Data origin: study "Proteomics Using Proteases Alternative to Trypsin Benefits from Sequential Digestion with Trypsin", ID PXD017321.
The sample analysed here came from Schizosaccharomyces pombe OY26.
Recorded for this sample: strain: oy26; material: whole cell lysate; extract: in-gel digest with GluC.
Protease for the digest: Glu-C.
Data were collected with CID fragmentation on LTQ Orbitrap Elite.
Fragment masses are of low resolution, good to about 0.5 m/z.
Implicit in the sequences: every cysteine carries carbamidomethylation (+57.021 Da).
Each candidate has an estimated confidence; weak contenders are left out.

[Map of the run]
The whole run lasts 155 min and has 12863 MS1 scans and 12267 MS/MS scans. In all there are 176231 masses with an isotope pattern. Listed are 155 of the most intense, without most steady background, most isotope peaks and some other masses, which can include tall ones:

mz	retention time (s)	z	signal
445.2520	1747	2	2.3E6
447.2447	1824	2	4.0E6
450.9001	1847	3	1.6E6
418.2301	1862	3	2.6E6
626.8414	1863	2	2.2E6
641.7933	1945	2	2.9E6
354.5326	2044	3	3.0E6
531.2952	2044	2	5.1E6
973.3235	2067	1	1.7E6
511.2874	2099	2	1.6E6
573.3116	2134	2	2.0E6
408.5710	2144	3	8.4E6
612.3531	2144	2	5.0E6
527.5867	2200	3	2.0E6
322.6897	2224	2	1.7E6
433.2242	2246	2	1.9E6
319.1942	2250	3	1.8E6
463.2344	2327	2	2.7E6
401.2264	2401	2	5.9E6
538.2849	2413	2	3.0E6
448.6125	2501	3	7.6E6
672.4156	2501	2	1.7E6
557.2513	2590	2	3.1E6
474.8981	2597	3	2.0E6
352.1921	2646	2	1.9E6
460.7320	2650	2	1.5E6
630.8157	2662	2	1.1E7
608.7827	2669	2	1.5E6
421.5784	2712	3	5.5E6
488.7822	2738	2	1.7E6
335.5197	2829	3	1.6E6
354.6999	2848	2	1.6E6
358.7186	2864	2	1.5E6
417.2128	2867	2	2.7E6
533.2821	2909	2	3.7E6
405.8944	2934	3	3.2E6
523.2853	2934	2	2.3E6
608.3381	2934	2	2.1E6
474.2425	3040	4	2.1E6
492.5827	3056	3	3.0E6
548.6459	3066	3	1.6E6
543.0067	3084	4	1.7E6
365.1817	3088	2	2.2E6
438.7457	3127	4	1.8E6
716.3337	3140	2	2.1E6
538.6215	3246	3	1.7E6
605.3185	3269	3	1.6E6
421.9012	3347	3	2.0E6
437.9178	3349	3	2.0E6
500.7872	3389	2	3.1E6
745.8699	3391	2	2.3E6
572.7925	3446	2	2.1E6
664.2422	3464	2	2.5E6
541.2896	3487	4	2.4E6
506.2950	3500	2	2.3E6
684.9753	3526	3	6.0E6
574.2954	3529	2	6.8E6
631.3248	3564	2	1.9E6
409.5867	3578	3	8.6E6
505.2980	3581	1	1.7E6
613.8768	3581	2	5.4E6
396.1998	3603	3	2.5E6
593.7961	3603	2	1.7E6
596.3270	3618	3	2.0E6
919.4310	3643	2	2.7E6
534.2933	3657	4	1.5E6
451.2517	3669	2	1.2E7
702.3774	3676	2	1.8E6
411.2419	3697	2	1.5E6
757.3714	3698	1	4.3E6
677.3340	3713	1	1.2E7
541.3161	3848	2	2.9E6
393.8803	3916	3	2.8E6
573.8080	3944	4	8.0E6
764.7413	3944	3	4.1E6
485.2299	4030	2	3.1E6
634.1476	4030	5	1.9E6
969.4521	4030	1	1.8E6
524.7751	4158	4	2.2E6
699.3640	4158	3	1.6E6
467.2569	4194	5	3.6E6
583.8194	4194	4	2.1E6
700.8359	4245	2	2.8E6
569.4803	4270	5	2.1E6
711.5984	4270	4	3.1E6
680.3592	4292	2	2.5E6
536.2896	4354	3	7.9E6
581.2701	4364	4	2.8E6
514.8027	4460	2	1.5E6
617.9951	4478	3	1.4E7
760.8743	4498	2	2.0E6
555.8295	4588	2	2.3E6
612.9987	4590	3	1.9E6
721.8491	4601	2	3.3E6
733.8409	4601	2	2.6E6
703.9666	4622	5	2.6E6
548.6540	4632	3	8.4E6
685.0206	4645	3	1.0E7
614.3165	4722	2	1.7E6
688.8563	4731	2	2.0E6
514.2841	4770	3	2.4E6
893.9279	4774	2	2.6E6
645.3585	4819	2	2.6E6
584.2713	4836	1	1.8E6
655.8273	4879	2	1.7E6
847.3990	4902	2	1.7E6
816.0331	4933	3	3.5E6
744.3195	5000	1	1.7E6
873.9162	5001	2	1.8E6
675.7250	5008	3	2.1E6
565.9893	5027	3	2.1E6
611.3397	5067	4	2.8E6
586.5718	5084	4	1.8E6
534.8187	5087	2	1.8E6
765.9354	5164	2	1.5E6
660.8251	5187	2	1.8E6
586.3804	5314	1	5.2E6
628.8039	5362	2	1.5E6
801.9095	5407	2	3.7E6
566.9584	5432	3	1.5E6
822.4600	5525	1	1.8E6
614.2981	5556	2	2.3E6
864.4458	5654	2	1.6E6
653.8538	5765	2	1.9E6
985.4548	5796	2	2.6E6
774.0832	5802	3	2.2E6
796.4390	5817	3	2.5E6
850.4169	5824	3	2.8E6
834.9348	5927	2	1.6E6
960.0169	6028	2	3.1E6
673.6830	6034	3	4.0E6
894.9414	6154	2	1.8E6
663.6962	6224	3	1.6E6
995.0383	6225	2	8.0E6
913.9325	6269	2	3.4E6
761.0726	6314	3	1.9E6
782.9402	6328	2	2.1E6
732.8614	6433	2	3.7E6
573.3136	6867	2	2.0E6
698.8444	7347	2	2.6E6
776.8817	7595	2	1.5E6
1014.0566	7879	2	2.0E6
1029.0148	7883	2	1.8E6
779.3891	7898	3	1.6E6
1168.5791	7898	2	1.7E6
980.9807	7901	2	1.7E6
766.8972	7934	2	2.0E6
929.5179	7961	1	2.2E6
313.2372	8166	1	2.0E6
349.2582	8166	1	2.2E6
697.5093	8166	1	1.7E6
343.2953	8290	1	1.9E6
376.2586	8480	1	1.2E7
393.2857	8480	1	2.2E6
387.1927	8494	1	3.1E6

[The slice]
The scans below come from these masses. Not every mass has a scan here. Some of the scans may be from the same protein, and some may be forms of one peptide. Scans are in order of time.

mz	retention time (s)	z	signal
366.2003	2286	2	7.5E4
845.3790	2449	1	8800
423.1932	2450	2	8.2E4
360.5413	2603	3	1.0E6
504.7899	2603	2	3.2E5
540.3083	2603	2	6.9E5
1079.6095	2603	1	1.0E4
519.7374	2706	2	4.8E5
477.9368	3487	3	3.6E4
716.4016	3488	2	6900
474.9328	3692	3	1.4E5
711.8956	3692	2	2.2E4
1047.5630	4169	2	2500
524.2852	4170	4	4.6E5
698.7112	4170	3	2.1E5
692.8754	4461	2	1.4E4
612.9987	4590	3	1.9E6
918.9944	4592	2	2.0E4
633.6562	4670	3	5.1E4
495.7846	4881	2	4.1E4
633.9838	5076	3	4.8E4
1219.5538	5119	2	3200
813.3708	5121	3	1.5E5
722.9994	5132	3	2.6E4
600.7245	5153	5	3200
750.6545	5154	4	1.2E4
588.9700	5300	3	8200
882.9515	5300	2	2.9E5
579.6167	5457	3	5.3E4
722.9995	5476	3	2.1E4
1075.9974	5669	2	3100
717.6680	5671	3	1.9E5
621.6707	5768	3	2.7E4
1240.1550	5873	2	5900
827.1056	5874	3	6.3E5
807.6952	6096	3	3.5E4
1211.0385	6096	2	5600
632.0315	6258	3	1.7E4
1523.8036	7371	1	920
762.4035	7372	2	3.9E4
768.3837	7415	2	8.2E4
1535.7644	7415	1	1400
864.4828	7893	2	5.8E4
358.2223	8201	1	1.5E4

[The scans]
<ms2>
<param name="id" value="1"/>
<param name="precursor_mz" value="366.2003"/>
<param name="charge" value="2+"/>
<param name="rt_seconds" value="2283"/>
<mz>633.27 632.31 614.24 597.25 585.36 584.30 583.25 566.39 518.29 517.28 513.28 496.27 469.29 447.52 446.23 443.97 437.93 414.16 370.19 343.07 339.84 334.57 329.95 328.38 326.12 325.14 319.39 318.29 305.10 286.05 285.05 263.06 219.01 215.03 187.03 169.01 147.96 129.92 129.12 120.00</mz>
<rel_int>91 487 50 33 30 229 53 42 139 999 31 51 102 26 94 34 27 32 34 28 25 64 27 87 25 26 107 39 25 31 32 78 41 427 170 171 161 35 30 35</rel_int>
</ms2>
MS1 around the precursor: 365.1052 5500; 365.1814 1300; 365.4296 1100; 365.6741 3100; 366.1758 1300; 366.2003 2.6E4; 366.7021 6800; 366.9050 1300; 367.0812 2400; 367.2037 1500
Explained peaks: 147.96 y1, 219.01 y2, 446.23 y4, 517.28 y5, 632.31 y6, 215.03 b2, 414.16 b4, 513.28 b5, 584.30 b6, 129.92 y1-H2O, 614.24 y6-H2O, 496.27 b5-NH3, 566.39 b6-H2O, 187.03 a2, 518.29 y5 iso1, 585.36 b6 iso1, 633.27 y6 iso1
Peptide: VDAKVAE (prob. 99%)

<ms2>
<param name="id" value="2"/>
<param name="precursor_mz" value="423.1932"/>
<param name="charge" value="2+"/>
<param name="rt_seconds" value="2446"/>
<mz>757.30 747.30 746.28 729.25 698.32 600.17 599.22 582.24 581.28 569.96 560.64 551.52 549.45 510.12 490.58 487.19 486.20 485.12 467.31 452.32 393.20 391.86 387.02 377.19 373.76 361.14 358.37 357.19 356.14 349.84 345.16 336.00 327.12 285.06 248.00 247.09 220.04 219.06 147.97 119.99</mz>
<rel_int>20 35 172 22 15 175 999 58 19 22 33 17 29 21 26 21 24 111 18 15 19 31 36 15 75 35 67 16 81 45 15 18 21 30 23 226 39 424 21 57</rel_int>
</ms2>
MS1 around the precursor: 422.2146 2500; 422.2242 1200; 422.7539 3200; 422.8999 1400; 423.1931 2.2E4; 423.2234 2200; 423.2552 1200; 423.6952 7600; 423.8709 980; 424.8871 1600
Explained peaks: 147.97 y1, 285.06 y2, 356.14 y3, 485.12 y4, 599.22 y5, 746.28 y6, 373.76 y6++, 247.09 b2, 361.14 b3, 698.32 b6, 582.24 y5-NH3, 729.25 y6-NH3, 219.06 a2, 119.99 imm(F), 357.19 y3 iso1, 486.20 y4 iso1, 600.17 y5 iso1, 747.30 y6 iso1
Peptide: VFNEAHE (prob. 99%)

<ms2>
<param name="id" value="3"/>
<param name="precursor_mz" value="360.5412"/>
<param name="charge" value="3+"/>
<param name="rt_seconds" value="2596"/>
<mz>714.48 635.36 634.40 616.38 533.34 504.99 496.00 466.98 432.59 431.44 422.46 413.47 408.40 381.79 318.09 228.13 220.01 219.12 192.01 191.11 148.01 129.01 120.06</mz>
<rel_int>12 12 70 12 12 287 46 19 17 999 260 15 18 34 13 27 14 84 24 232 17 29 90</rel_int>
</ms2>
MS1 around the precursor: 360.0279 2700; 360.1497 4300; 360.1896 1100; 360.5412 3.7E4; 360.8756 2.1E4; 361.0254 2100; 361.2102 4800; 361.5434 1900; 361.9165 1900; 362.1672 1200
Explained peaks: 533.34 y5, 634.40 y6, 381.79 y7++, 431.44 y8++, 504.99 y9++, 219.12 b2, 422.46 y8-H2O++, 496.00 y9-H2O++, 191.11 a2, 120.06 imm(F), 635.36 y6 iso1
Peptide: AFVKTGKSLE (prob. 99%)

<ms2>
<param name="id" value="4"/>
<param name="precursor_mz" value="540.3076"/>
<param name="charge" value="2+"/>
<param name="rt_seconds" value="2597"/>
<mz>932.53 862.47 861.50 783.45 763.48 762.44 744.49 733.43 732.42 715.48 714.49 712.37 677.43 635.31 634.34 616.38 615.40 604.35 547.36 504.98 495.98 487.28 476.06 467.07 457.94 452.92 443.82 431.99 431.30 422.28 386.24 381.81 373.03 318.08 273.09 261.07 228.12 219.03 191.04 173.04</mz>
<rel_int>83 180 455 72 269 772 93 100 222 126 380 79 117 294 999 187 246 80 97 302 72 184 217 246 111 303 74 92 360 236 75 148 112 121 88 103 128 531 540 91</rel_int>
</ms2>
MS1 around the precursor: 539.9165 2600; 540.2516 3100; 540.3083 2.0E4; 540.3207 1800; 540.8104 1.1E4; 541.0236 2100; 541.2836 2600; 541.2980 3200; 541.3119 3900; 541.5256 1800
Same neutral mass as scan 3, in a different charge state and at about the same time. Shared peaks include that scan's b2, y6, y7++, y8++ and y9++.
Explained peaks: 261.07 y2, 634.34 y6, 762.44 y7, 381.81 y7++, 861.50 y8, 431.30 y8++, 504.98 y9++, 219.03 b2, 318.08 b3, 547.36 b5, 604.35 b6, 732.42 b7, 932.53 b9, 744.49 y7-H2O, 422.28 y8-H2O++, 495.98 y9-H2O++, 714.49 b7-H2O, 191.04 a2, 635.31 y6 iso1, 715.48 b7-H2O iso1, 733.43 b7 iso1, 763.48 y7 iso1, 862.47 y8 iso1
Peptide: AFVKTGKSLE (prob. 99%)

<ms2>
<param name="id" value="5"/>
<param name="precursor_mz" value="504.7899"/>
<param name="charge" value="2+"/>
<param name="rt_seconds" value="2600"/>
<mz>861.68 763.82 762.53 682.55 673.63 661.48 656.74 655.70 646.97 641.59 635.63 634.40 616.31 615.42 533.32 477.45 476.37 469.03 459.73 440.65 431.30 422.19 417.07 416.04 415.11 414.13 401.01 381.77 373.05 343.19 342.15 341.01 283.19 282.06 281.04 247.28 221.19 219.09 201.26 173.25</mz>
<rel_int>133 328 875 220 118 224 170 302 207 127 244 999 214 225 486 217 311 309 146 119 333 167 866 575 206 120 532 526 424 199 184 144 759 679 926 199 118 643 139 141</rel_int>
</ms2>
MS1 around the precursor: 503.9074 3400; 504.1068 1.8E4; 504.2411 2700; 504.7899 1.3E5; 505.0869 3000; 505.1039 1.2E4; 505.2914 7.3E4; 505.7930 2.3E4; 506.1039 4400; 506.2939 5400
Relative to scan 4, this peptide measures about 71.04 Da lighter. The two peak together, so the shorter may have broken off the longer in the ion source. Shared peaks include that scan's y6, y7 and y7++. Moved by the same mass: scan 4's b3 to 247.28 (b2 here), b7 to 661.48 (b6 here).
Explained peaks: 476.37 y4, 533.32 y5, 634.40 y6, 762.53 y7, 381.77 y7++, 247.28 b2, 661.48 b6, 219.09 a2, 431.30 y8++ or b8++, 861.68 b8 or y8
Peptide: FVKTGKSLE (prob. 99%)

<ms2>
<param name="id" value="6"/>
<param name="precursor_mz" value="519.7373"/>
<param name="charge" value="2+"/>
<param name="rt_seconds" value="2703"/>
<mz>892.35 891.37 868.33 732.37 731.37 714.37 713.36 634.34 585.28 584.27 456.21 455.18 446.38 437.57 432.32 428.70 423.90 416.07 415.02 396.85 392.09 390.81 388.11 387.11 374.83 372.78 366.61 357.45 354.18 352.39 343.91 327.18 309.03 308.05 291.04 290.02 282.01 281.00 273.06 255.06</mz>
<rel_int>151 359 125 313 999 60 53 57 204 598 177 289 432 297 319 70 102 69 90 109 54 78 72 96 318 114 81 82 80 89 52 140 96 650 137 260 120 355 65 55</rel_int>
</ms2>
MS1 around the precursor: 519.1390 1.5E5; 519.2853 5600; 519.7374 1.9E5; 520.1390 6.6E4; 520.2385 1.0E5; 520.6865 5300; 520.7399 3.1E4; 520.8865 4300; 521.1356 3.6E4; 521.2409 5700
Explained peaks: 308.05 y2, 455.18 y3, 868.33 y6, 327.18 b3, 584.27 b5, 731.37 b6, 891.37 b7, 446.38 b7++, 290.02 y2-H2O, 713.36 b6-H2O, 714.37 b6-NH3, 585.28 b5 iso1, 732.37 b6 iso1, 892.35 b7 iso1
Peptide: VAREQFCE (prob. 99%)

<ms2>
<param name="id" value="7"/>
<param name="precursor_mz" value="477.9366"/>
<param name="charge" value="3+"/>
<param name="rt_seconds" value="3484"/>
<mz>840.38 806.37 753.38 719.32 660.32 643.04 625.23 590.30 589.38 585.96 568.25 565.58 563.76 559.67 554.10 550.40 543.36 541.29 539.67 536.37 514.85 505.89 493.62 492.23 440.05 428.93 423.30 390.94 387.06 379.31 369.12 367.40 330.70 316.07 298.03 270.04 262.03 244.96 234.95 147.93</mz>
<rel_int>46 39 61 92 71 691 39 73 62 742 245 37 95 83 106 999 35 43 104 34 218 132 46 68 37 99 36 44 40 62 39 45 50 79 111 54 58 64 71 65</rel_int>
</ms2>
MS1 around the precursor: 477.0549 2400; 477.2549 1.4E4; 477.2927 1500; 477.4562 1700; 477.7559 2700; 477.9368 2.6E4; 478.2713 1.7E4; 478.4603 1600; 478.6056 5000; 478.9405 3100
Explained peaks: 147.93 y1, 262.03 y2, 492.23 b4, 589.38 b5, 660.32 b6, 330.70 b6++, 514.85 b10++, 550.40 b11++, 585.96 b12++, 643.04 b13++, 244.96 y2-NH3, 316.07 y3-NH3, 387.06 y4-NH3, 505.89 b10-H2O++, 541.29 b11-H2O++, 428.93 b8++ or b13+++
Peptide: KHIIPAPVTAAANE (prob. 99%)

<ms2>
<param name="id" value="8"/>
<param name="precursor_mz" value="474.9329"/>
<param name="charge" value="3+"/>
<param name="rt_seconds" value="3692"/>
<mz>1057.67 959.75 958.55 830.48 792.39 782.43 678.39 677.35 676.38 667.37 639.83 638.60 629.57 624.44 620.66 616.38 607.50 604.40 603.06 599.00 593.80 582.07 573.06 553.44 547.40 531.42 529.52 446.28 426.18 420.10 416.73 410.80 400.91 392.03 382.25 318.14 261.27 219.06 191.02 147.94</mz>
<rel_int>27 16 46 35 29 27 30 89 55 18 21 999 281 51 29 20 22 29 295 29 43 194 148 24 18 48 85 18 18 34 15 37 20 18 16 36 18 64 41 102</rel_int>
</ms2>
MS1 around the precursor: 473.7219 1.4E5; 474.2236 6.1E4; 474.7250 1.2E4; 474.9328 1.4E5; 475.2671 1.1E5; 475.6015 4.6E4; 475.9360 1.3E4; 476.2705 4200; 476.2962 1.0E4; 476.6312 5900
Relative to scan 3, the neutral mass is about 343.18 Da heavier. Shared peaks include that scan's b2. Shifted by that mass, divided by the ion's charge: that scan's y7++ to 553.44 (y10++ here), y8++ to 603.06 (y11++ here), y9++ to 676.38 (y12++ here).
Explained peaks: 147.94 y1, 553.44 y10++, 603.06 y11++, 676.38 y12++, 219.06 b2, 318.14 b3, 446.28 b4, 531.42 b10++, 582.07 b11++, 638.60 b12++, 593.80 y11-H2O++, 529.52 b5-H2O, 573.06 b11-H2O++, 629.57 b12-H2O++, 191.02 a2
Peptide: AFVKTGKSLETLE (prob. 99%)

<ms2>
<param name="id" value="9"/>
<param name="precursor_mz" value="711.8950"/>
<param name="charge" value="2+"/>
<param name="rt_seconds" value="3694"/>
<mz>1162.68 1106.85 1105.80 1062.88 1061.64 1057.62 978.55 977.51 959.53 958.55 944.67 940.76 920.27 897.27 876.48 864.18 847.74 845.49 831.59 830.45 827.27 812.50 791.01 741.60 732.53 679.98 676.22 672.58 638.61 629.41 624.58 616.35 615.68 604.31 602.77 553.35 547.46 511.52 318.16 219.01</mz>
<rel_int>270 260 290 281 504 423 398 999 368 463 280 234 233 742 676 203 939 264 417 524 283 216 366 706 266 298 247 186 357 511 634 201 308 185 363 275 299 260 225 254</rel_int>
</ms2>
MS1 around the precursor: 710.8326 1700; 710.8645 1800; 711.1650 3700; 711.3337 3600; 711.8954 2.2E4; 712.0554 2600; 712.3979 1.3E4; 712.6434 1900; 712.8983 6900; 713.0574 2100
Same neutral mass as scan 8, in a different charge state and at about the same time. Shared peaks include scan 8's b2, b3, b12++, y10++ and y11++.
Explained peaks: 604.31 y5, 876.48 y8, 977.51 y9, 1105.80 y10, 553.35 y10++, 602.77 y11++, 219.01 b2, 318.16 b3, 547.46 b5, 732.53 b7, 1061.64 b10, 1162.68 b11, 638.61 b12++, 978.55 y9 iso1
Peptide: AFVKTGKSLETLE (prob. 98%)

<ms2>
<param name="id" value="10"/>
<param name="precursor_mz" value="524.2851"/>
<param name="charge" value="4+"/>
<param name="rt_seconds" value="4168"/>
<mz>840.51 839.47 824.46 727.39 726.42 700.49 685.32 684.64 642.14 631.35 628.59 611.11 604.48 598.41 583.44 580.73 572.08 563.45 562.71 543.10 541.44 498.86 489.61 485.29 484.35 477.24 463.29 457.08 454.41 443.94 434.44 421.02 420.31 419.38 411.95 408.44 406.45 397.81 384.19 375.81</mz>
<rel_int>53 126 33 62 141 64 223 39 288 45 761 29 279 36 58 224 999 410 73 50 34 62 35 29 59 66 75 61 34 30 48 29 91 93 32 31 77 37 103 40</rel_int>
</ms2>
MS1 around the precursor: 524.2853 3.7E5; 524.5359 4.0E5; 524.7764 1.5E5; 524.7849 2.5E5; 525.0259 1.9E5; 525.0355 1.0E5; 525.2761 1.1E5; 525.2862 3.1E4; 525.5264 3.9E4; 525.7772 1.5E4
Explained peaks: 384.19 y3, 572.08 y11++, 628.59 y12++, 419.38 y12+++, 685.32 y13++, 484.35 b4, 541.44 b5, 598.41 b6, 726.42 b7, 839.47 b8, 727.39 b7 iso1, 840.51 b8 iso1
Peptide: KELLGGQLLQGAATSKDVHE (prob. 99%)

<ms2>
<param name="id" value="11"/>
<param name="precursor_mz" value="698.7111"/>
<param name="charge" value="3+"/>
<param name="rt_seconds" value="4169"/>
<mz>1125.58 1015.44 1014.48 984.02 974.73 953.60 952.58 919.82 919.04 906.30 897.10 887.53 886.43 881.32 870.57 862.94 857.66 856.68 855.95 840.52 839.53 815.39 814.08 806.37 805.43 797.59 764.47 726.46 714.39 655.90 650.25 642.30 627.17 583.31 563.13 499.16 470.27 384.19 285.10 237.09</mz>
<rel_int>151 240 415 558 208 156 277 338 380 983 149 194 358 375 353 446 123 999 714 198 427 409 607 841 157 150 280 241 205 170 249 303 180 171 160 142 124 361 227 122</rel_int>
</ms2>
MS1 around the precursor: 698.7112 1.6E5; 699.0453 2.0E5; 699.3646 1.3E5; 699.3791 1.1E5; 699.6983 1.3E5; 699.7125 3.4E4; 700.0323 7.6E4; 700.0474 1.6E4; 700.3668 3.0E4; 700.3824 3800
Same neutral mass as scan 10, in a different charge state and at about the same time. Recurring here: scan 10's b7, b8 and y3.
Explained peaks: 285.10 y2, 384.19 y3, 499.16 y4, 627.17 y5, 714.39 y6, 815.39 y7, 886.43 y8, 1014.48 y10, 806.37 y16++, 862.94 y17++, 919.04 y18++, 726.46 b7, 839.53 b8, 952.58 b9, 855.95 b17++, 840.52 b8 iso1, 887.53 y8 iso1, 953.60 b9 iso1, 1015.44 y10 iso1
Peptide: KELLGGQLLQGAATSKDVHE (prob. 99%)

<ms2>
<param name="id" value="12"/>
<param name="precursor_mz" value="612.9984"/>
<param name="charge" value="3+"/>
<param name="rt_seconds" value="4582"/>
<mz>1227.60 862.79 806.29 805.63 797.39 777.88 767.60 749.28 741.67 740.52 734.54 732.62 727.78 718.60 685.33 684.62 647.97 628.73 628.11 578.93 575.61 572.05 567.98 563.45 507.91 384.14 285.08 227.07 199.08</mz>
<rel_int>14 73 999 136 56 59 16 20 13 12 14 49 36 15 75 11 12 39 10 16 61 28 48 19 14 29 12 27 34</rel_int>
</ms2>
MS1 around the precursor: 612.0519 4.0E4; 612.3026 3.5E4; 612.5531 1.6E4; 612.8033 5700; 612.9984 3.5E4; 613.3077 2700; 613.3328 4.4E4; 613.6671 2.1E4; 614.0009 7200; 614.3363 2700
Against scan 10, this peptide measures about 257.14 Da lighter. The peaks in common include scan 10's y3, y11++, y12++ and y13++. Moved by the same mass: scan 10's b4 to 227.07 (b2 here).
Explained peaks: 285.08 y2, 384.14 y3, 572.05 y11++, 628.73 y12++, 685.33 y13++, 749.28 y14++, 777.88 y15++, 806.29 y16++, 862.79 y17++, 575.61 y17+++, 227.07 b2, 727.78 b15++, 199.08 a2
Peptide: LLGGQLLQGAATSKDVHE (prob. 99%)

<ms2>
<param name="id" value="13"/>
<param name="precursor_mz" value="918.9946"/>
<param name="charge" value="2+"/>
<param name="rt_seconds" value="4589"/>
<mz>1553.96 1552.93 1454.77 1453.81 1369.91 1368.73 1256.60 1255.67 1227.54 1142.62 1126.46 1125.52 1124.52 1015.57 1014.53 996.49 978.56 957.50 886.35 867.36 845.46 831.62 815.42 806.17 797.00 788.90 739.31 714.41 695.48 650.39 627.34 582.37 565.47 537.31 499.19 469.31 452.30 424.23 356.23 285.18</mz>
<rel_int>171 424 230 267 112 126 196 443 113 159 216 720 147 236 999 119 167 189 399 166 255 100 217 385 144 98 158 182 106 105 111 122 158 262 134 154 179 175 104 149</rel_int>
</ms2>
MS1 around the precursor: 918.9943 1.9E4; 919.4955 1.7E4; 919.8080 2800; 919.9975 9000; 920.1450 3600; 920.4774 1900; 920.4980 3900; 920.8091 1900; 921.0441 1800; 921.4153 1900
Relative to scan 11, this peptide measures about 257.14 Da lighter. Shared peaks include scan 11's y2, y4, y5, y6, y7, y8, y10 and y16++. Shifted by that mass: that scan's b7 to 469.31 (b5 here), b8 to 582.37 (b6 here), b9 to 695.48 (b7 here).
Explained peaks: 285.18 y2, 499.19 y4, 627.34 y5, 714.41 y6, 815.42 y7, 886.35 y8, 957.50 y9, 1014.53 y10, 1142.62 y11, 1255.67 y12, 1368.73 y13, 806.17 y16++, 469.31 b5, 582.37 b6, 695.48 b7, 1453.81 b15, 1552.93 b16, 845.46 b17++, 996.49 y10-H2O, 1124.52 y11-H2O, 1125.52 y11-NH3, 797.00 y16-H2O++, 452.30 b5-NH3, 565.47 b6-NH3, 1015.57 y10 iso1, 1126.46 y11-NH3 iso1, 1256.60 y12 iso1, 1369.91 y13 iso1, 1454.77 b15 iso1
Peptide: LLGGQLLQGAATSKDVHE (prob. 99%)

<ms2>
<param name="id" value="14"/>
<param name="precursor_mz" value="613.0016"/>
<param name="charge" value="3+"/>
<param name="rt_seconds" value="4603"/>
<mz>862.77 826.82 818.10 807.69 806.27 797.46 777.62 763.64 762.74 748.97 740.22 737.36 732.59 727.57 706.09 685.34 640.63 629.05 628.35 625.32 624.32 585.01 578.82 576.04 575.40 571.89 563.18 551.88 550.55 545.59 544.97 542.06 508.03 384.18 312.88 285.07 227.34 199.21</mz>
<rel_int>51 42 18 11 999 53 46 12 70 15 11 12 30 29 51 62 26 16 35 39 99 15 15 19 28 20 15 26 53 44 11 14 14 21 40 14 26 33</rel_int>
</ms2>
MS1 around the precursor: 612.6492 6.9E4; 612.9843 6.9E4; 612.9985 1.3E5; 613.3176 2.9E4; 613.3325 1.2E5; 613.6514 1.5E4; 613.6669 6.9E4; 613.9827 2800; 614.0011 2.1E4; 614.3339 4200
The same precursor as scan 12 and at about the same time. Recurring here: that scan's b2, b15++, y3, y12++ and y16++.
Explained peaks: 384.18 y3, 628.35 y12++, 806.27 y16++, 227.34 b2, 727.57 b15++, 199.21 a2
Peptide: LLGGQLLQGAATSKDVHE (prob. 99%)

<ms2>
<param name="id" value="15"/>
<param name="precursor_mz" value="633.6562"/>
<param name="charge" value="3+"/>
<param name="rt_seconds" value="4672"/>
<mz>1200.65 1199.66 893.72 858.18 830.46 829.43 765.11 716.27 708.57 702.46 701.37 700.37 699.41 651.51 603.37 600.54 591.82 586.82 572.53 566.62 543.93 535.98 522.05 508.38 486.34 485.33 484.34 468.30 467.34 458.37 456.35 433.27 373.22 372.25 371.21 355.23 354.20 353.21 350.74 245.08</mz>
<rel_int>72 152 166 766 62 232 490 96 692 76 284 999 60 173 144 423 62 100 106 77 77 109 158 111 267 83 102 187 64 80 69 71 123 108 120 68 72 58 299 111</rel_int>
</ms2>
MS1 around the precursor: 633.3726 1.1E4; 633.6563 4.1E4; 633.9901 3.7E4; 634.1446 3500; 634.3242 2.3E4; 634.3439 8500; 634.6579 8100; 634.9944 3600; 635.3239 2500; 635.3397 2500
Explained peaks: 433.27 y3, 603.37 y5, 700.37 y6, 350.74 y6++, 829.43 y7, 651.51 y11++, 708.57 y12++, 765.11 y13++, 858.18 y14++, 572.53 y14+++, 893.72 y15++, 371.21 b3, 484.34 b4, 486.34 b8++, 1199.66 b10, 600.54 b10++, 699.41 y12-H2O++, 353.21 b3-H2O, 354.20 b3-NH3, 535.98 b9++ or y9-H2O++, 701.37 y6 iso1, 830.46 y7 iso1, 1200.65 b10 iso1
Peptide: IAWLNGRCVEPGIERE (prob. 99%)

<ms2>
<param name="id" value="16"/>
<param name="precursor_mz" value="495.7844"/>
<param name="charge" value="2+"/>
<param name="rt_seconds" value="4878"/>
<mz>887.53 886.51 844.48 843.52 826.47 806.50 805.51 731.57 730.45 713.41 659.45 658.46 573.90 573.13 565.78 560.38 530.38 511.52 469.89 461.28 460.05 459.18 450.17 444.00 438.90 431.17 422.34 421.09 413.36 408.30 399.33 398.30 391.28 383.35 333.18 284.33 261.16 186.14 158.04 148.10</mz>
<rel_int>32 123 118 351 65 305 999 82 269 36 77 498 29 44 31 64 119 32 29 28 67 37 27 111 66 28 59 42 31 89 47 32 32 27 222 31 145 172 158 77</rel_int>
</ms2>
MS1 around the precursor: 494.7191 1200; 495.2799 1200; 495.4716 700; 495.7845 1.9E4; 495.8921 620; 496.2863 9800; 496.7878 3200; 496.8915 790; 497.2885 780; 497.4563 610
Explained peaks: 148.10 y1, 261.16 y2, 530.38 y5, 658.46 y6, 805.51 y7, 438.90 y8++, 186.14 b2, 333.18 b3, 461.28 b4, 560.38 b5, 730.45 b7, 843.52 b8, 413.36 y4-H2O, 713.41 b7-NH3, 826.47 b8-NH3, 158.04 a2, 659.45 y6 iso1, 731.57 b7 iso1, 806.50 y7 iso1, 844.48 b8 iso1
Peptide: NAFKVGLIE (prob. 99%)

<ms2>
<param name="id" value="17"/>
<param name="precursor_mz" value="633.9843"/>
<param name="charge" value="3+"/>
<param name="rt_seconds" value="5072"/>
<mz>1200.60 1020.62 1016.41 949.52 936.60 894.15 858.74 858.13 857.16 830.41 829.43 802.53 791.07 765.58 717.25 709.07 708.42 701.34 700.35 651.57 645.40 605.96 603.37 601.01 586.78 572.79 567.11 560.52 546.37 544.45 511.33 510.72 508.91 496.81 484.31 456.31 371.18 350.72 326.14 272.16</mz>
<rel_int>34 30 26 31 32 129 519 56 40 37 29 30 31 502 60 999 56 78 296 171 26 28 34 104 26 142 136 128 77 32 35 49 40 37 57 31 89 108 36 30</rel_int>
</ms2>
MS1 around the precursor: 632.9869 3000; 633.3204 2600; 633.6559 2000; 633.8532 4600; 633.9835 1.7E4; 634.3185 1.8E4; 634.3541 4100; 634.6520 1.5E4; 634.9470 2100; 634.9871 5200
Compared with scan 15, this peptide measures about 0.98 Da heavier. The peaks in common include scan 15's y5, y6, y6++, y7, y11++, y13++, y14+++ and y15++.
Explained peaks: 546.37 y4, 603.37 y5, 700.35 y6, 350.72 y6++, 829.43 y7, 651.57 y11++, 709.07 y12++, 765.58 y13++, 510.72 y13+++, 858.74 y14++, 572.79 y14+++, 894.15 y15++, 371.18 b3, 484.31 b4, 1200.60 b10, 601.01 b10++, 701.34 y6 iso1
Peptide: IAWLN(deam)GRCVEPGIERE (prob. 90%)

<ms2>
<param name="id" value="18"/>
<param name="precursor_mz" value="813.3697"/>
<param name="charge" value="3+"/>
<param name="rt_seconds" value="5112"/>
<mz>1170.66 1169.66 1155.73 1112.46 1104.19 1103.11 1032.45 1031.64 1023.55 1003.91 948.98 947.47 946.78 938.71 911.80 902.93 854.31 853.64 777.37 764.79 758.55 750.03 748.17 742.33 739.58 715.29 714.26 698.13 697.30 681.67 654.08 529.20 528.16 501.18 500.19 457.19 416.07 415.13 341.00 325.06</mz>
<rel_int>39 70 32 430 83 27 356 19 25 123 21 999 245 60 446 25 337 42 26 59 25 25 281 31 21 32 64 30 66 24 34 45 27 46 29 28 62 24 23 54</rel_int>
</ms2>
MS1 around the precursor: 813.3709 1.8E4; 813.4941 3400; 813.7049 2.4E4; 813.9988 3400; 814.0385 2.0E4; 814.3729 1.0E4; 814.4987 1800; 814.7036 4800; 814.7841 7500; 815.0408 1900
Explained peaks: 654.08 y11++, 697.30 y12++, 748.17 y13++, 854.31 y15++, 911.80 y16++, 946.78 y17++, 1003.91 y18++, 1032.45 y19++, 1112.46 y20++, 1155.73 y21++, 415.13 b4-H2O, 416.07 b4-NH3, 528.16 b5-H2O, 529.20 b5-NH3, 714.26 b7-H2O
Peptide: QSCGIADLVTSCLGGRNNRCAE (prob. 99%)

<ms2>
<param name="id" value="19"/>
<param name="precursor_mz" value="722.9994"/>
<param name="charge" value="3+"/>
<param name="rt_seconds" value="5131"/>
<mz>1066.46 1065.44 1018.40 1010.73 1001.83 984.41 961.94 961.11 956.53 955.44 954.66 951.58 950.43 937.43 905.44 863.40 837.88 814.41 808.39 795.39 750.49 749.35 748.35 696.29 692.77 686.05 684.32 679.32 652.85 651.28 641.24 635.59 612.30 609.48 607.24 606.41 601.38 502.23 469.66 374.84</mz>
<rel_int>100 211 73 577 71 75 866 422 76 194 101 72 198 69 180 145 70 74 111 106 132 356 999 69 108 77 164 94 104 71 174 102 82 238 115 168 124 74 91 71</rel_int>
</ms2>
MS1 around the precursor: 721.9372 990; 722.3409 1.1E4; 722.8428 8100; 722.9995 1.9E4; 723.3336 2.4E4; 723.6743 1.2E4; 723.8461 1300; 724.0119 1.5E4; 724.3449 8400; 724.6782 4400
Explained peaks: 651.28 y5, 748.35 y6, 374.84 y6++, 863.40 y7, 950.43 y8, 1065.44 y9, 954.66 y16++, 1018.40 y17++, 808.39 b7, 955.44 b8, 609.48 b10++, 652.85 b11++, 961.11 b16++, 641.24 b16+++, 1010.73 b17++, 937.43 b8-H2O, 679.32 a6 or y17+++, 749.35 y6 iso1, 951.58 y8 iso1, 956.53 b8 iso1, 1066.46 y9 iso1
Peptide: MQKFATTFFDSDPRTM(ox)VE (prob. 99%)

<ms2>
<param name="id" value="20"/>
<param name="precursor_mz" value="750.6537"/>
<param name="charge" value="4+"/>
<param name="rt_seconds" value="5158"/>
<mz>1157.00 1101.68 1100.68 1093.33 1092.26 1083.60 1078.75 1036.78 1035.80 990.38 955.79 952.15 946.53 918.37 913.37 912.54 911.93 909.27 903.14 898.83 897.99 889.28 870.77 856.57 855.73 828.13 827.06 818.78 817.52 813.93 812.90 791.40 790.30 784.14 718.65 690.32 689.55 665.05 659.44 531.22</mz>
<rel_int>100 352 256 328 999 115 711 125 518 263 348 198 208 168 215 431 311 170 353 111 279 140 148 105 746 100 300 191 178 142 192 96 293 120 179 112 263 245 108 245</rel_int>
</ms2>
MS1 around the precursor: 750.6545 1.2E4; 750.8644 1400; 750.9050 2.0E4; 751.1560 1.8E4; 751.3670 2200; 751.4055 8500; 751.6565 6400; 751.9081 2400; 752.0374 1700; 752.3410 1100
Explained peaks: 689.55 y7, 817.52 y8, 531.22 b4, 659.44 b5, 790.30 b6, 889.28 b7, 946.53 b8, 665.05 b11++, 827.06 b15++, 855.73 b16++, 911.93 b17++, 955.79 b18++, 1035.80 b19++, 1092.26 b20++, 903.14 b17-H2O++ or b26-H2O+++, 791.40 b6 iso1
Peptide: RVCDQMVGLIRPGAVGISCIKGVAVSKE (prob. 99%)

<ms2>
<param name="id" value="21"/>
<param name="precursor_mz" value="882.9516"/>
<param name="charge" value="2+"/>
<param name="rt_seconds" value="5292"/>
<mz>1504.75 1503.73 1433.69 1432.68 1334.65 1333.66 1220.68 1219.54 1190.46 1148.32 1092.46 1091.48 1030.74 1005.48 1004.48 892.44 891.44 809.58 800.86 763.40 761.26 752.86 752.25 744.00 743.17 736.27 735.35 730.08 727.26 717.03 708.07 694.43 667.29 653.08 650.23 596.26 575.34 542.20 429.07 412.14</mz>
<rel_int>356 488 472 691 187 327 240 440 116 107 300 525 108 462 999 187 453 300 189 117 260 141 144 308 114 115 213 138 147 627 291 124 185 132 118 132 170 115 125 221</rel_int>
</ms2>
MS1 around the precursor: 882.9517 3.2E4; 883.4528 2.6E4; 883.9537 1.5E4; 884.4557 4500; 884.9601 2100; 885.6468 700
Explained peaks: 761.26 y8, 1190.46 y12, 412.14 b4, 575.34 b5, 735.35 b6, 891.44 b8, 1004.48 b9, 1091.48 b10, 1219.54 b12, 1333.66 b13, 667.29 b13++, 1432.68 b14, 717.03 b14++, 1503.73 b15, 809.58 b16++, 736.27 b6 iso1, 892.44 b8 iso1, 1005.48 b9 iso1, 1092.46 b10 iso1, 1220.68 b12 iso1, 1334.65 b13 iso1, 1433.69 b14 iso1, 1504.75 b15 iso1
Peptide: KLGIYCGVLSGANVANE (prob. 99%)

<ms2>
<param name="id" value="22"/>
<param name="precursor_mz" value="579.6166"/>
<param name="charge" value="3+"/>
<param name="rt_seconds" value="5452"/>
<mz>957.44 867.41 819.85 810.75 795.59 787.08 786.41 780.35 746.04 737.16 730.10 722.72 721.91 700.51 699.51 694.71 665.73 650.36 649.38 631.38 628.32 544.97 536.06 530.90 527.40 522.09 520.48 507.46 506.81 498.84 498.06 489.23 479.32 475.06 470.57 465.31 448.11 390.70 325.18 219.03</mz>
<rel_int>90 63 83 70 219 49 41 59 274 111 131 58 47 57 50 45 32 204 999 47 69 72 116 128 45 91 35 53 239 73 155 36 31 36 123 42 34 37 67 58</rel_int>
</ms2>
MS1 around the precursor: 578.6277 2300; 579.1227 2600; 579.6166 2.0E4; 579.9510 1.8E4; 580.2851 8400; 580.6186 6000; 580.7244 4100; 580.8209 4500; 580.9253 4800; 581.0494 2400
Explained peaks: 649.38 y5, 325.18 y5++, 780.35 y6, 390.70 y6++, 867.41 y7, 746.04 y12++, 819.85 y13++, 957.44 b8, 479.32 b8++, 544.97 b9++, 721.91 b12++, 795.59 b13++, 530.90 b13+++, 631.38 y5-H2O, 536.06 b9-H2O++, 737.16 y12-H2O++ or y12-NH3++, 650.36 y5 iso1
Peptide: VFKSFFNSMPKEFE (prob. 99%)

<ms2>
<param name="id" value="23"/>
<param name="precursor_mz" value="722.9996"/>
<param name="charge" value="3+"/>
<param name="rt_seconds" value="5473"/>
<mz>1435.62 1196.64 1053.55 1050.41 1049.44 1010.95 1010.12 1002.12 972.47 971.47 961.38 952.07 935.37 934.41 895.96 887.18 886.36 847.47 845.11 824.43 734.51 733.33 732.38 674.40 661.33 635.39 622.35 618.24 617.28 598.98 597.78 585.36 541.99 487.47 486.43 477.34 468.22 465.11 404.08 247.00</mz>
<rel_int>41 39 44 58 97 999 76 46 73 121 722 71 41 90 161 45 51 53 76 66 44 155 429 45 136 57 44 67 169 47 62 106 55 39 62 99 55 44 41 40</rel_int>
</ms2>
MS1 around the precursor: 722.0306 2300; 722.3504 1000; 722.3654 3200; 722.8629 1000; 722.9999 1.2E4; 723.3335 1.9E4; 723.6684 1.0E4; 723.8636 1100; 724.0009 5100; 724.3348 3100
Explained peaks: 247.00 y2, 635.39 y5, 732.38 y6, 847.47 y7, 934.41 y8, 1049.44 y9, 1196.64 y10, 404.08 b3, 622.35 b5, 824.43 b7, 971.47 b8, 486.43 b8++, 1435.62 b12, 845.11 b14++, 961.38 b16++, 477.34 b8-H2O++, 952.07 b16-H2O++, 617.28 b10++ or y5-H2O, 1010.95 y17++ or b17++, 733.33 y6 iso1, 935.37 y8 iso1, 972.47 b8 iso1, 1050.41 y9 iso1
Peptide: M(ox)QKFATTFFDSDPRTMVE (prob. 99%)

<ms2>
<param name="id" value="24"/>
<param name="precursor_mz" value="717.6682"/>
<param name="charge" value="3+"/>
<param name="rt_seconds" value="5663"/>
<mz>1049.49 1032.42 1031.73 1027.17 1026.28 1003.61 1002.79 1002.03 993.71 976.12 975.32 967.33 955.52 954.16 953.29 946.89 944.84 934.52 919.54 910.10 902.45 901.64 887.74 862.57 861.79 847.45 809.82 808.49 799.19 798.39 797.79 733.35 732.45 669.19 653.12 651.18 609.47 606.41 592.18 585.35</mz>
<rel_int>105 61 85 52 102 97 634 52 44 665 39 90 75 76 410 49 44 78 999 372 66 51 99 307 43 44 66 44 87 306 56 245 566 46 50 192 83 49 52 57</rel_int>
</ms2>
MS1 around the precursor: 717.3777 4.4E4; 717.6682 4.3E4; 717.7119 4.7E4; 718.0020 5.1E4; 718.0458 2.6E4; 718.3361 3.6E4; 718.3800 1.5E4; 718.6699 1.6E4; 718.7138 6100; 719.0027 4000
Against scan 19, this peptide measures about 15.99 Da lighter. The peaks in common include that scan's b7, b8 and b10++. Moved by the same mass, divided by the ion's charge: that scan's b16++ to 953.29, b17++ to 1002.79, y6 to 732.45, y7 to 847.45, y8 to 934.52.
Explained peaks: 732.45 y6, 847.45 y7, 934.52 y8, 1049.49 y9, 606.41 b5, 808.49 b7, 955.52 b8, 609.47 b10++, 887.74 b15++, 953.29 b16++, 1002.79 b17++, 733.35 y6 iso1
Peptide: MQKFATTFFDSDPRTMVE (prob. 99%)

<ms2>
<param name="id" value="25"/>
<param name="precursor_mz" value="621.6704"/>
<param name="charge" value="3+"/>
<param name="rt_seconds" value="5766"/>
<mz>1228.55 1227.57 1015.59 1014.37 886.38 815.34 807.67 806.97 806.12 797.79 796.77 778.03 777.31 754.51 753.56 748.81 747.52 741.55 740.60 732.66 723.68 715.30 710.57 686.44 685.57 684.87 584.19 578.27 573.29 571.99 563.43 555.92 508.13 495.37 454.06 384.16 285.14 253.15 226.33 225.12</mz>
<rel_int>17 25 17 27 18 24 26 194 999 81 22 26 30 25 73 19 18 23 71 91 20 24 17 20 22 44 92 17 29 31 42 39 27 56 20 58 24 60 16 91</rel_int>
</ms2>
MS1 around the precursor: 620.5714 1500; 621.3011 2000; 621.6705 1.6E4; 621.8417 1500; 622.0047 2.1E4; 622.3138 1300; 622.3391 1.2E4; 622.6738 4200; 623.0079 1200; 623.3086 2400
Against scan 14, the neutral mass is about 26.01 Da heavier. Recurring here: scan 14's y3 and y16++. Moved by the same mass: scan 14's b2 to 253.15.
Explained peaks: 285.14 y2, 384.16 y3, 815.34 y7, 886.38 y8, 1014.37 y10, 571.99 y11++, 684.87 y13++, 777.31 y15++, 806.12 y16++, 253.15 b2, 495.37 b5, 797.79 y16-NH3++, 225.12 a2
Peptide: (+26)-LLGGQLLQGAATSKDVHE (prob. 80%)

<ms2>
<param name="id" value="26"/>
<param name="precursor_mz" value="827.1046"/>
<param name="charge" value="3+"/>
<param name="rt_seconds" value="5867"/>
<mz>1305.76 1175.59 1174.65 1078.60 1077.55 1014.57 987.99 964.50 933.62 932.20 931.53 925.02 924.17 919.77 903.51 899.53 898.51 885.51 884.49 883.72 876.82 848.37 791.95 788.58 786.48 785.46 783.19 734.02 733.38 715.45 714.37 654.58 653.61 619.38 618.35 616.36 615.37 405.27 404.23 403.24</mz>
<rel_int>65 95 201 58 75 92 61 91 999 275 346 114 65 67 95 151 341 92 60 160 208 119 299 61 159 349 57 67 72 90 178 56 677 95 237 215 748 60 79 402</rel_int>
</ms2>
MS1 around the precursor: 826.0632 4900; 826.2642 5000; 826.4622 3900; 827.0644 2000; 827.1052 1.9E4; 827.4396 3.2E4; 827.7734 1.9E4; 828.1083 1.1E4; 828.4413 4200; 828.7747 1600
Explained peaks: 403.24 y3, 615.37 y5, 714.37 y6, 785.46 y7, 898.51 y8, 1305.76 y12, 653.61 y12++, 931.53 y17++, 987.99 y18++, 618.35 b5, 885.51 b8, 1014.57 b9, 1174.65 b10, 848.37 b15++, 883.72 b16++, 924.17 b17-H2O++, 404.23 y3 iso1, 616.36 y5 iso1, 619.38 b5 iso1, 786.48 y7 iso1, 899.53 y8 iso1, 1175.59 b10 iso1
Peptide: NVKYLPGIECPPNVIAVPDVRE (prob. 99%)

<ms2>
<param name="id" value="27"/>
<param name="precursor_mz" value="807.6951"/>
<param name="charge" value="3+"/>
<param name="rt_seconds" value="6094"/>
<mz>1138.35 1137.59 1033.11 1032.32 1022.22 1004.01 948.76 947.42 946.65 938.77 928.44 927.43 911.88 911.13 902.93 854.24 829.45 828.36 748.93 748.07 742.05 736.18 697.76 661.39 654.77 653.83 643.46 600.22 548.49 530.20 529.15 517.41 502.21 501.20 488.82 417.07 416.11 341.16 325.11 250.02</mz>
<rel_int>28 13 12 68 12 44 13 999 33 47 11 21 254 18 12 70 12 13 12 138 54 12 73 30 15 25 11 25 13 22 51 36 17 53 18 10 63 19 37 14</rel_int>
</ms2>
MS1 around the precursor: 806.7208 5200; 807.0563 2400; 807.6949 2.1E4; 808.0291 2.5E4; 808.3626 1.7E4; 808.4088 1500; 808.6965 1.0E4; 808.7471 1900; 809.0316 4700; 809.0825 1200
Relative to scan 18, this peptide measures about 17.02 Da lighter. Shared peaks include that scan's y11++, y12++, y13++, y15++, y16++ and y19++.
Explained peaks: 325.11 y5++, 653.83 y11++, 697.76 y12++, 748.07 y13++, 854.24 y15++, 911.88 y16++, 947.42 y17++, 1032.32 y19++, 416.11 b4, 529.15 b5, 600.22 b6, 927.43 b9, 501.20 a5, 417.07 b4 iso1, 530.20 b5 iso1, 928.44 b9 iso1
Peptide: (pyro)-QSCGIADLVTSCLGGRNNRCAE (prob. 99%)

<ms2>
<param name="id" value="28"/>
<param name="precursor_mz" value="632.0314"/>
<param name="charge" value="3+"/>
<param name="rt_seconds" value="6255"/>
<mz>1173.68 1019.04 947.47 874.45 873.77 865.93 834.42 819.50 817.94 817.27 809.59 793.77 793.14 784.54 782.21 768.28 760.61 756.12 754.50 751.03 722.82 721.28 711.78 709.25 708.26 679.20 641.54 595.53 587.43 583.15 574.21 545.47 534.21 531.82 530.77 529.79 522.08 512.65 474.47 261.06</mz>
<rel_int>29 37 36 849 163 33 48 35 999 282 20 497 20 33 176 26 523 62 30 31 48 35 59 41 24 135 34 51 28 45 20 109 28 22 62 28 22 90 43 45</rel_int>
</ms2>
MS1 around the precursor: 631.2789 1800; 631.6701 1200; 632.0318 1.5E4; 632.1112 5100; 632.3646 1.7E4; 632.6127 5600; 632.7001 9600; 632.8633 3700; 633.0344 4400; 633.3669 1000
Explained peaks: 261.06 y2, 721.28 y6, 834.42 y7, 819.50 b8, 530.77 b10++, 1173.68 b11, 587.43 b11++, 708.26 b13++, 782.21 b14++, 817.94 b15++, 545.47 b15+++, 874.45 b16++
Peptide: VTHTPLGLQLIKNFAIE (prob. 99%)

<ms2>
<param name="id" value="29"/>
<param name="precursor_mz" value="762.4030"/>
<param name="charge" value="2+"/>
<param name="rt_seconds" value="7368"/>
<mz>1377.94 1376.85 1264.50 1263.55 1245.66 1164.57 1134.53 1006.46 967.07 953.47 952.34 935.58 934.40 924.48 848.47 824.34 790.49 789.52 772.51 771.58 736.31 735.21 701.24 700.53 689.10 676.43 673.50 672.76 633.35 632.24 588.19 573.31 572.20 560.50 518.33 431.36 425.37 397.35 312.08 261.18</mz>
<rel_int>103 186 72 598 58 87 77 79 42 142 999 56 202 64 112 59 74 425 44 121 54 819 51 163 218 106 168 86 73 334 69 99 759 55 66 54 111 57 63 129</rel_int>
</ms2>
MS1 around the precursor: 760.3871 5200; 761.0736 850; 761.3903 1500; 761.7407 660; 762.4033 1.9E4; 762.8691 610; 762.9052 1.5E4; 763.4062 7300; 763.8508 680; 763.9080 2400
Explained peaks: 261.18 y2, 572.20 y5, 735.21 y6, 848.47 y7, 1006.46 y9, 1134.53 y10, 518.33 b4, 676.43 b6, 789.52 b7, 952.34 b8, 1164.57 b10, 1263.55 b11, 1376.85 b12, 771.58 b7-H2O, 934.40 b8-H2O, 1245.66 b11-H2O, 924.48 a8, 573.31 y5 iso1, 736.31 y6 iso1, 790.49 b7 iso1, 953.47 b8 iso1, 1264.50 b11 iso1, 1377.94 b12 iso1
Peptide: YLLQGTLYPDVIE (prob. 99%)

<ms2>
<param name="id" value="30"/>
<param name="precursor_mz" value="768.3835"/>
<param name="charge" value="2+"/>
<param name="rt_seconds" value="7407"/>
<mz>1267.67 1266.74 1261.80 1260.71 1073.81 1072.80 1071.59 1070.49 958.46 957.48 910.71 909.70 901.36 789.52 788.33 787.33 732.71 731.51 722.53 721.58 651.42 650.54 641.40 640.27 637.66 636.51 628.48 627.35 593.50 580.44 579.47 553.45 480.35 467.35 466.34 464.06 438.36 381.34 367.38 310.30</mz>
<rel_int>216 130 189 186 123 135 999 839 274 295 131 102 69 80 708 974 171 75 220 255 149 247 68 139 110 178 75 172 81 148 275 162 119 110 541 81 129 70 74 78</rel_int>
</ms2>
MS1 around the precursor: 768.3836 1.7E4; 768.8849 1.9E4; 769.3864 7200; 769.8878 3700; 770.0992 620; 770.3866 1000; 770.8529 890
Explained peaks: 627.35 y5, 787.33 y6, 957.48 y8, 1070.49 y9, 1266.74 y11, 367.38 b4, 466.34 b5, 579.47 b6, 636.51 b7, 909.70 b9, 1260.71 b12, 731.51 b8-H2O, 438.36 a5, 721.58 a8, 467.35 b5 iso1, 628.48 y5 iso1
Peptide: LGVPVLGICYGMQE (prob. 99%)

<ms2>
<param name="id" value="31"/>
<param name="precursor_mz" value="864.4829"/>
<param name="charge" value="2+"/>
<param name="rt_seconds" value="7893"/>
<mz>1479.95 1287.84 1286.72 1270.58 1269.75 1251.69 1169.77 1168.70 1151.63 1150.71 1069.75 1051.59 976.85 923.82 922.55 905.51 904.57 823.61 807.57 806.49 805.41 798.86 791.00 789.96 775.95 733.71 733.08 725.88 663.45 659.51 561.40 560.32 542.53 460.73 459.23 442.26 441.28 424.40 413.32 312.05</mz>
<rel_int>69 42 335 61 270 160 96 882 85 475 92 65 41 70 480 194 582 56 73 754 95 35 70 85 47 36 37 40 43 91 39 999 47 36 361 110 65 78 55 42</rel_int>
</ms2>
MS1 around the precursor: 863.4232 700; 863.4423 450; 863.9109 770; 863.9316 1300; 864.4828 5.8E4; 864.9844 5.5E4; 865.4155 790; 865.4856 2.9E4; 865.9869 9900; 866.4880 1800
Explained peaks: 459.23 y4, 560.32 y5, 659.51 y6, 806.49 y7, 1286.72 y12, 442.26 b4, 823.61 b8, 922.55 b9, 1069.75 b10, 1168.70 b11, 1269.75 b12, 1479.95 b14, 441.28 y4-H2O, 312.05 b3-NH3, 424.40 b4-H2O, 805.41 b8-H2O, 904.57 b9-H2O, 1051.59 b10-H2O, 1150.71 b11-H2O, 1251.69 b12-H2O, 561.40 y5 iso1, 807.57 y7 iso1, 1169.77 b11 iso1, 1270.58 b12 iso1, 1287.84 y12 iso1
Peptide: QLSIPVNAVFVTPLTE (prob. 99%)

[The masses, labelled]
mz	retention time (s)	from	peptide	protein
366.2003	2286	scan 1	VDAKVAE	rki1
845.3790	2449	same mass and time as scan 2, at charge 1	VFNEAHE	gpd1
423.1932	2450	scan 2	VFNEAHE	gpd1
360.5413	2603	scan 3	AFVKTGKSLE	gpd1
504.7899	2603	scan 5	FVKTGKSLE	gpd1
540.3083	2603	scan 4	AFVKTGKSLE	gpd1
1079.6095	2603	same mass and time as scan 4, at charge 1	AFVKTGKSLE	gpd1
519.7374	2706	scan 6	VAREQFCE	gpd1
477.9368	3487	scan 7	KHIIPAPVTAAANE	rki1
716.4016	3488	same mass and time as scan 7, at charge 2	KHIIPAPVTAAANE	rki1
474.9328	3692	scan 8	AFVKTGKSLETLE	gpd1
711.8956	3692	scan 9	AFVKTGKSLETLE	gpd1
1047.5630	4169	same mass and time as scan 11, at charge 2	KELLGGQLLQGAATSKDVHE	gpd1
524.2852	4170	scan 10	KELLGGQLLQGAATSKDVHE	gpd1
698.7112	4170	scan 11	KELLGGQLLQGAATSKDVHE	gpd1
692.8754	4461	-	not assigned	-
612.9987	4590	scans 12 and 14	LLGGQLLQGAATSKDVHE	gpd1
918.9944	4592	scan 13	LLGGQLLQGAATSKDVHE	gpd1
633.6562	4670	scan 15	IAWLNGRCVEPGIERE	gua2
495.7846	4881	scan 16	NAFKVGLIE	SPAC13A11.05
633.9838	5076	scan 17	IAWLN(deam)GRCVEPGIERE	gua2
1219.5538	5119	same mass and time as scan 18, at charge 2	QSCGIADLVTSCLGGRNNRCAE	gpd1
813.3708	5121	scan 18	QSCGIADLVTSCLGGRNNRCAE	gpd1
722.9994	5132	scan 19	MQKFATTFFDSDPRTM(ox)VE	gpd1
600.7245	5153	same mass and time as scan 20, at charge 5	RVCDQMVGLIRPGAVGISCIKGVAVSKE	gpd1
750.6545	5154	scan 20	RVCDQMVGLIRPGAVGISCIKGVAVSKE	gpd1
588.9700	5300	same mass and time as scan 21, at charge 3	KLGIYCGVLSGANVANE	gpd1
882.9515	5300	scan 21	KLGIYCGVLSGANVANE	gpd1
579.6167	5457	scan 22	VFKSFFNSMPKEFE	gua2
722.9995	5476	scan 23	M(ox)QKFATTFFDSDPRTMVE	gpd1
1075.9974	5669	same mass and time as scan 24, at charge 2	MQKFATTFFDSDPRTMVE	gpd1
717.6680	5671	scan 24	MQKFATTFFDSDPRTMVE	gpd1
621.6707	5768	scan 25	(+26)-LLGGQLLQGAATSKDVHE (uncertain)	gpd1, if the peptide is right
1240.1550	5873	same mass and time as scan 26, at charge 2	NVKYLPGIECPPNVIAVPDVRE	gpd1
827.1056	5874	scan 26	NVKYLPGIECPPNVIAVPDVRE	gpd1
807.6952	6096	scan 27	(pyro)-QSCGIADLVTSCLGGRNNRCAE	gpd1
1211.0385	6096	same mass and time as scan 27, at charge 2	(pyro)-QSCGIADLVTSCLGGRNNRCAE	gpd1
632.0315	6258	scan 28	VTHTPLGLQLIKNFAIE	gua2
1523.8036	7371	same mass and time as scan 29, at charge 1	YLLQGTLYPDVIE	gua2
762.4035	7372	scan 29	YLLQGTLYPDVIE	gua2
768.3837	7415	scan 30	LGVPVLGICYGMQE	gua2
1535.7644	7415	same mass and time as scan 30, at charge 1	LGVPVLGICYGMQE	gua2
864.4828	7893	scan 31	QLSIPVNAVFVTPLTE	SPAC13A11.05
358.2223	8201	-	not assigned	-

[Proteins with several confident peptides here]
- Scans 1 and 7: 2 peptides of Ribose-5-phosphate isomerase (rki1, Q9UTL3). These scans cover residues 247-267 of its 274 residues.
- Scans 2, 3, 4, 5, 6, 8, 9, 10, 11, 12, 13, 14, 18, 19, 20, 21, 23, 24, 26 and 27: 12 peptides of Glycerol-3-phosphate dehydrogenase [NAD(+)] 1 (gpd1, P21696). These scans cover residues 77-105, 124-151, 163-187 and 263-335 of its 385 residues. Scan 25 may belong here too.
- Scans 15, 17, 22, 28, 29 and 30: 5 peptides of GMP synthase [glutamine-hydrolyzing] (gua2, Q9P772). These scans cover residues 88-117, 133-146, 192-208 and 345-357 of its 539 residues.
- Scans 16 and 31: 2 peptides of Putative aminopeptidase C13A11.05 (SPAC13A11.05, Q09735). These scans cover residues 182-190 and 319-334 of its 513 residues.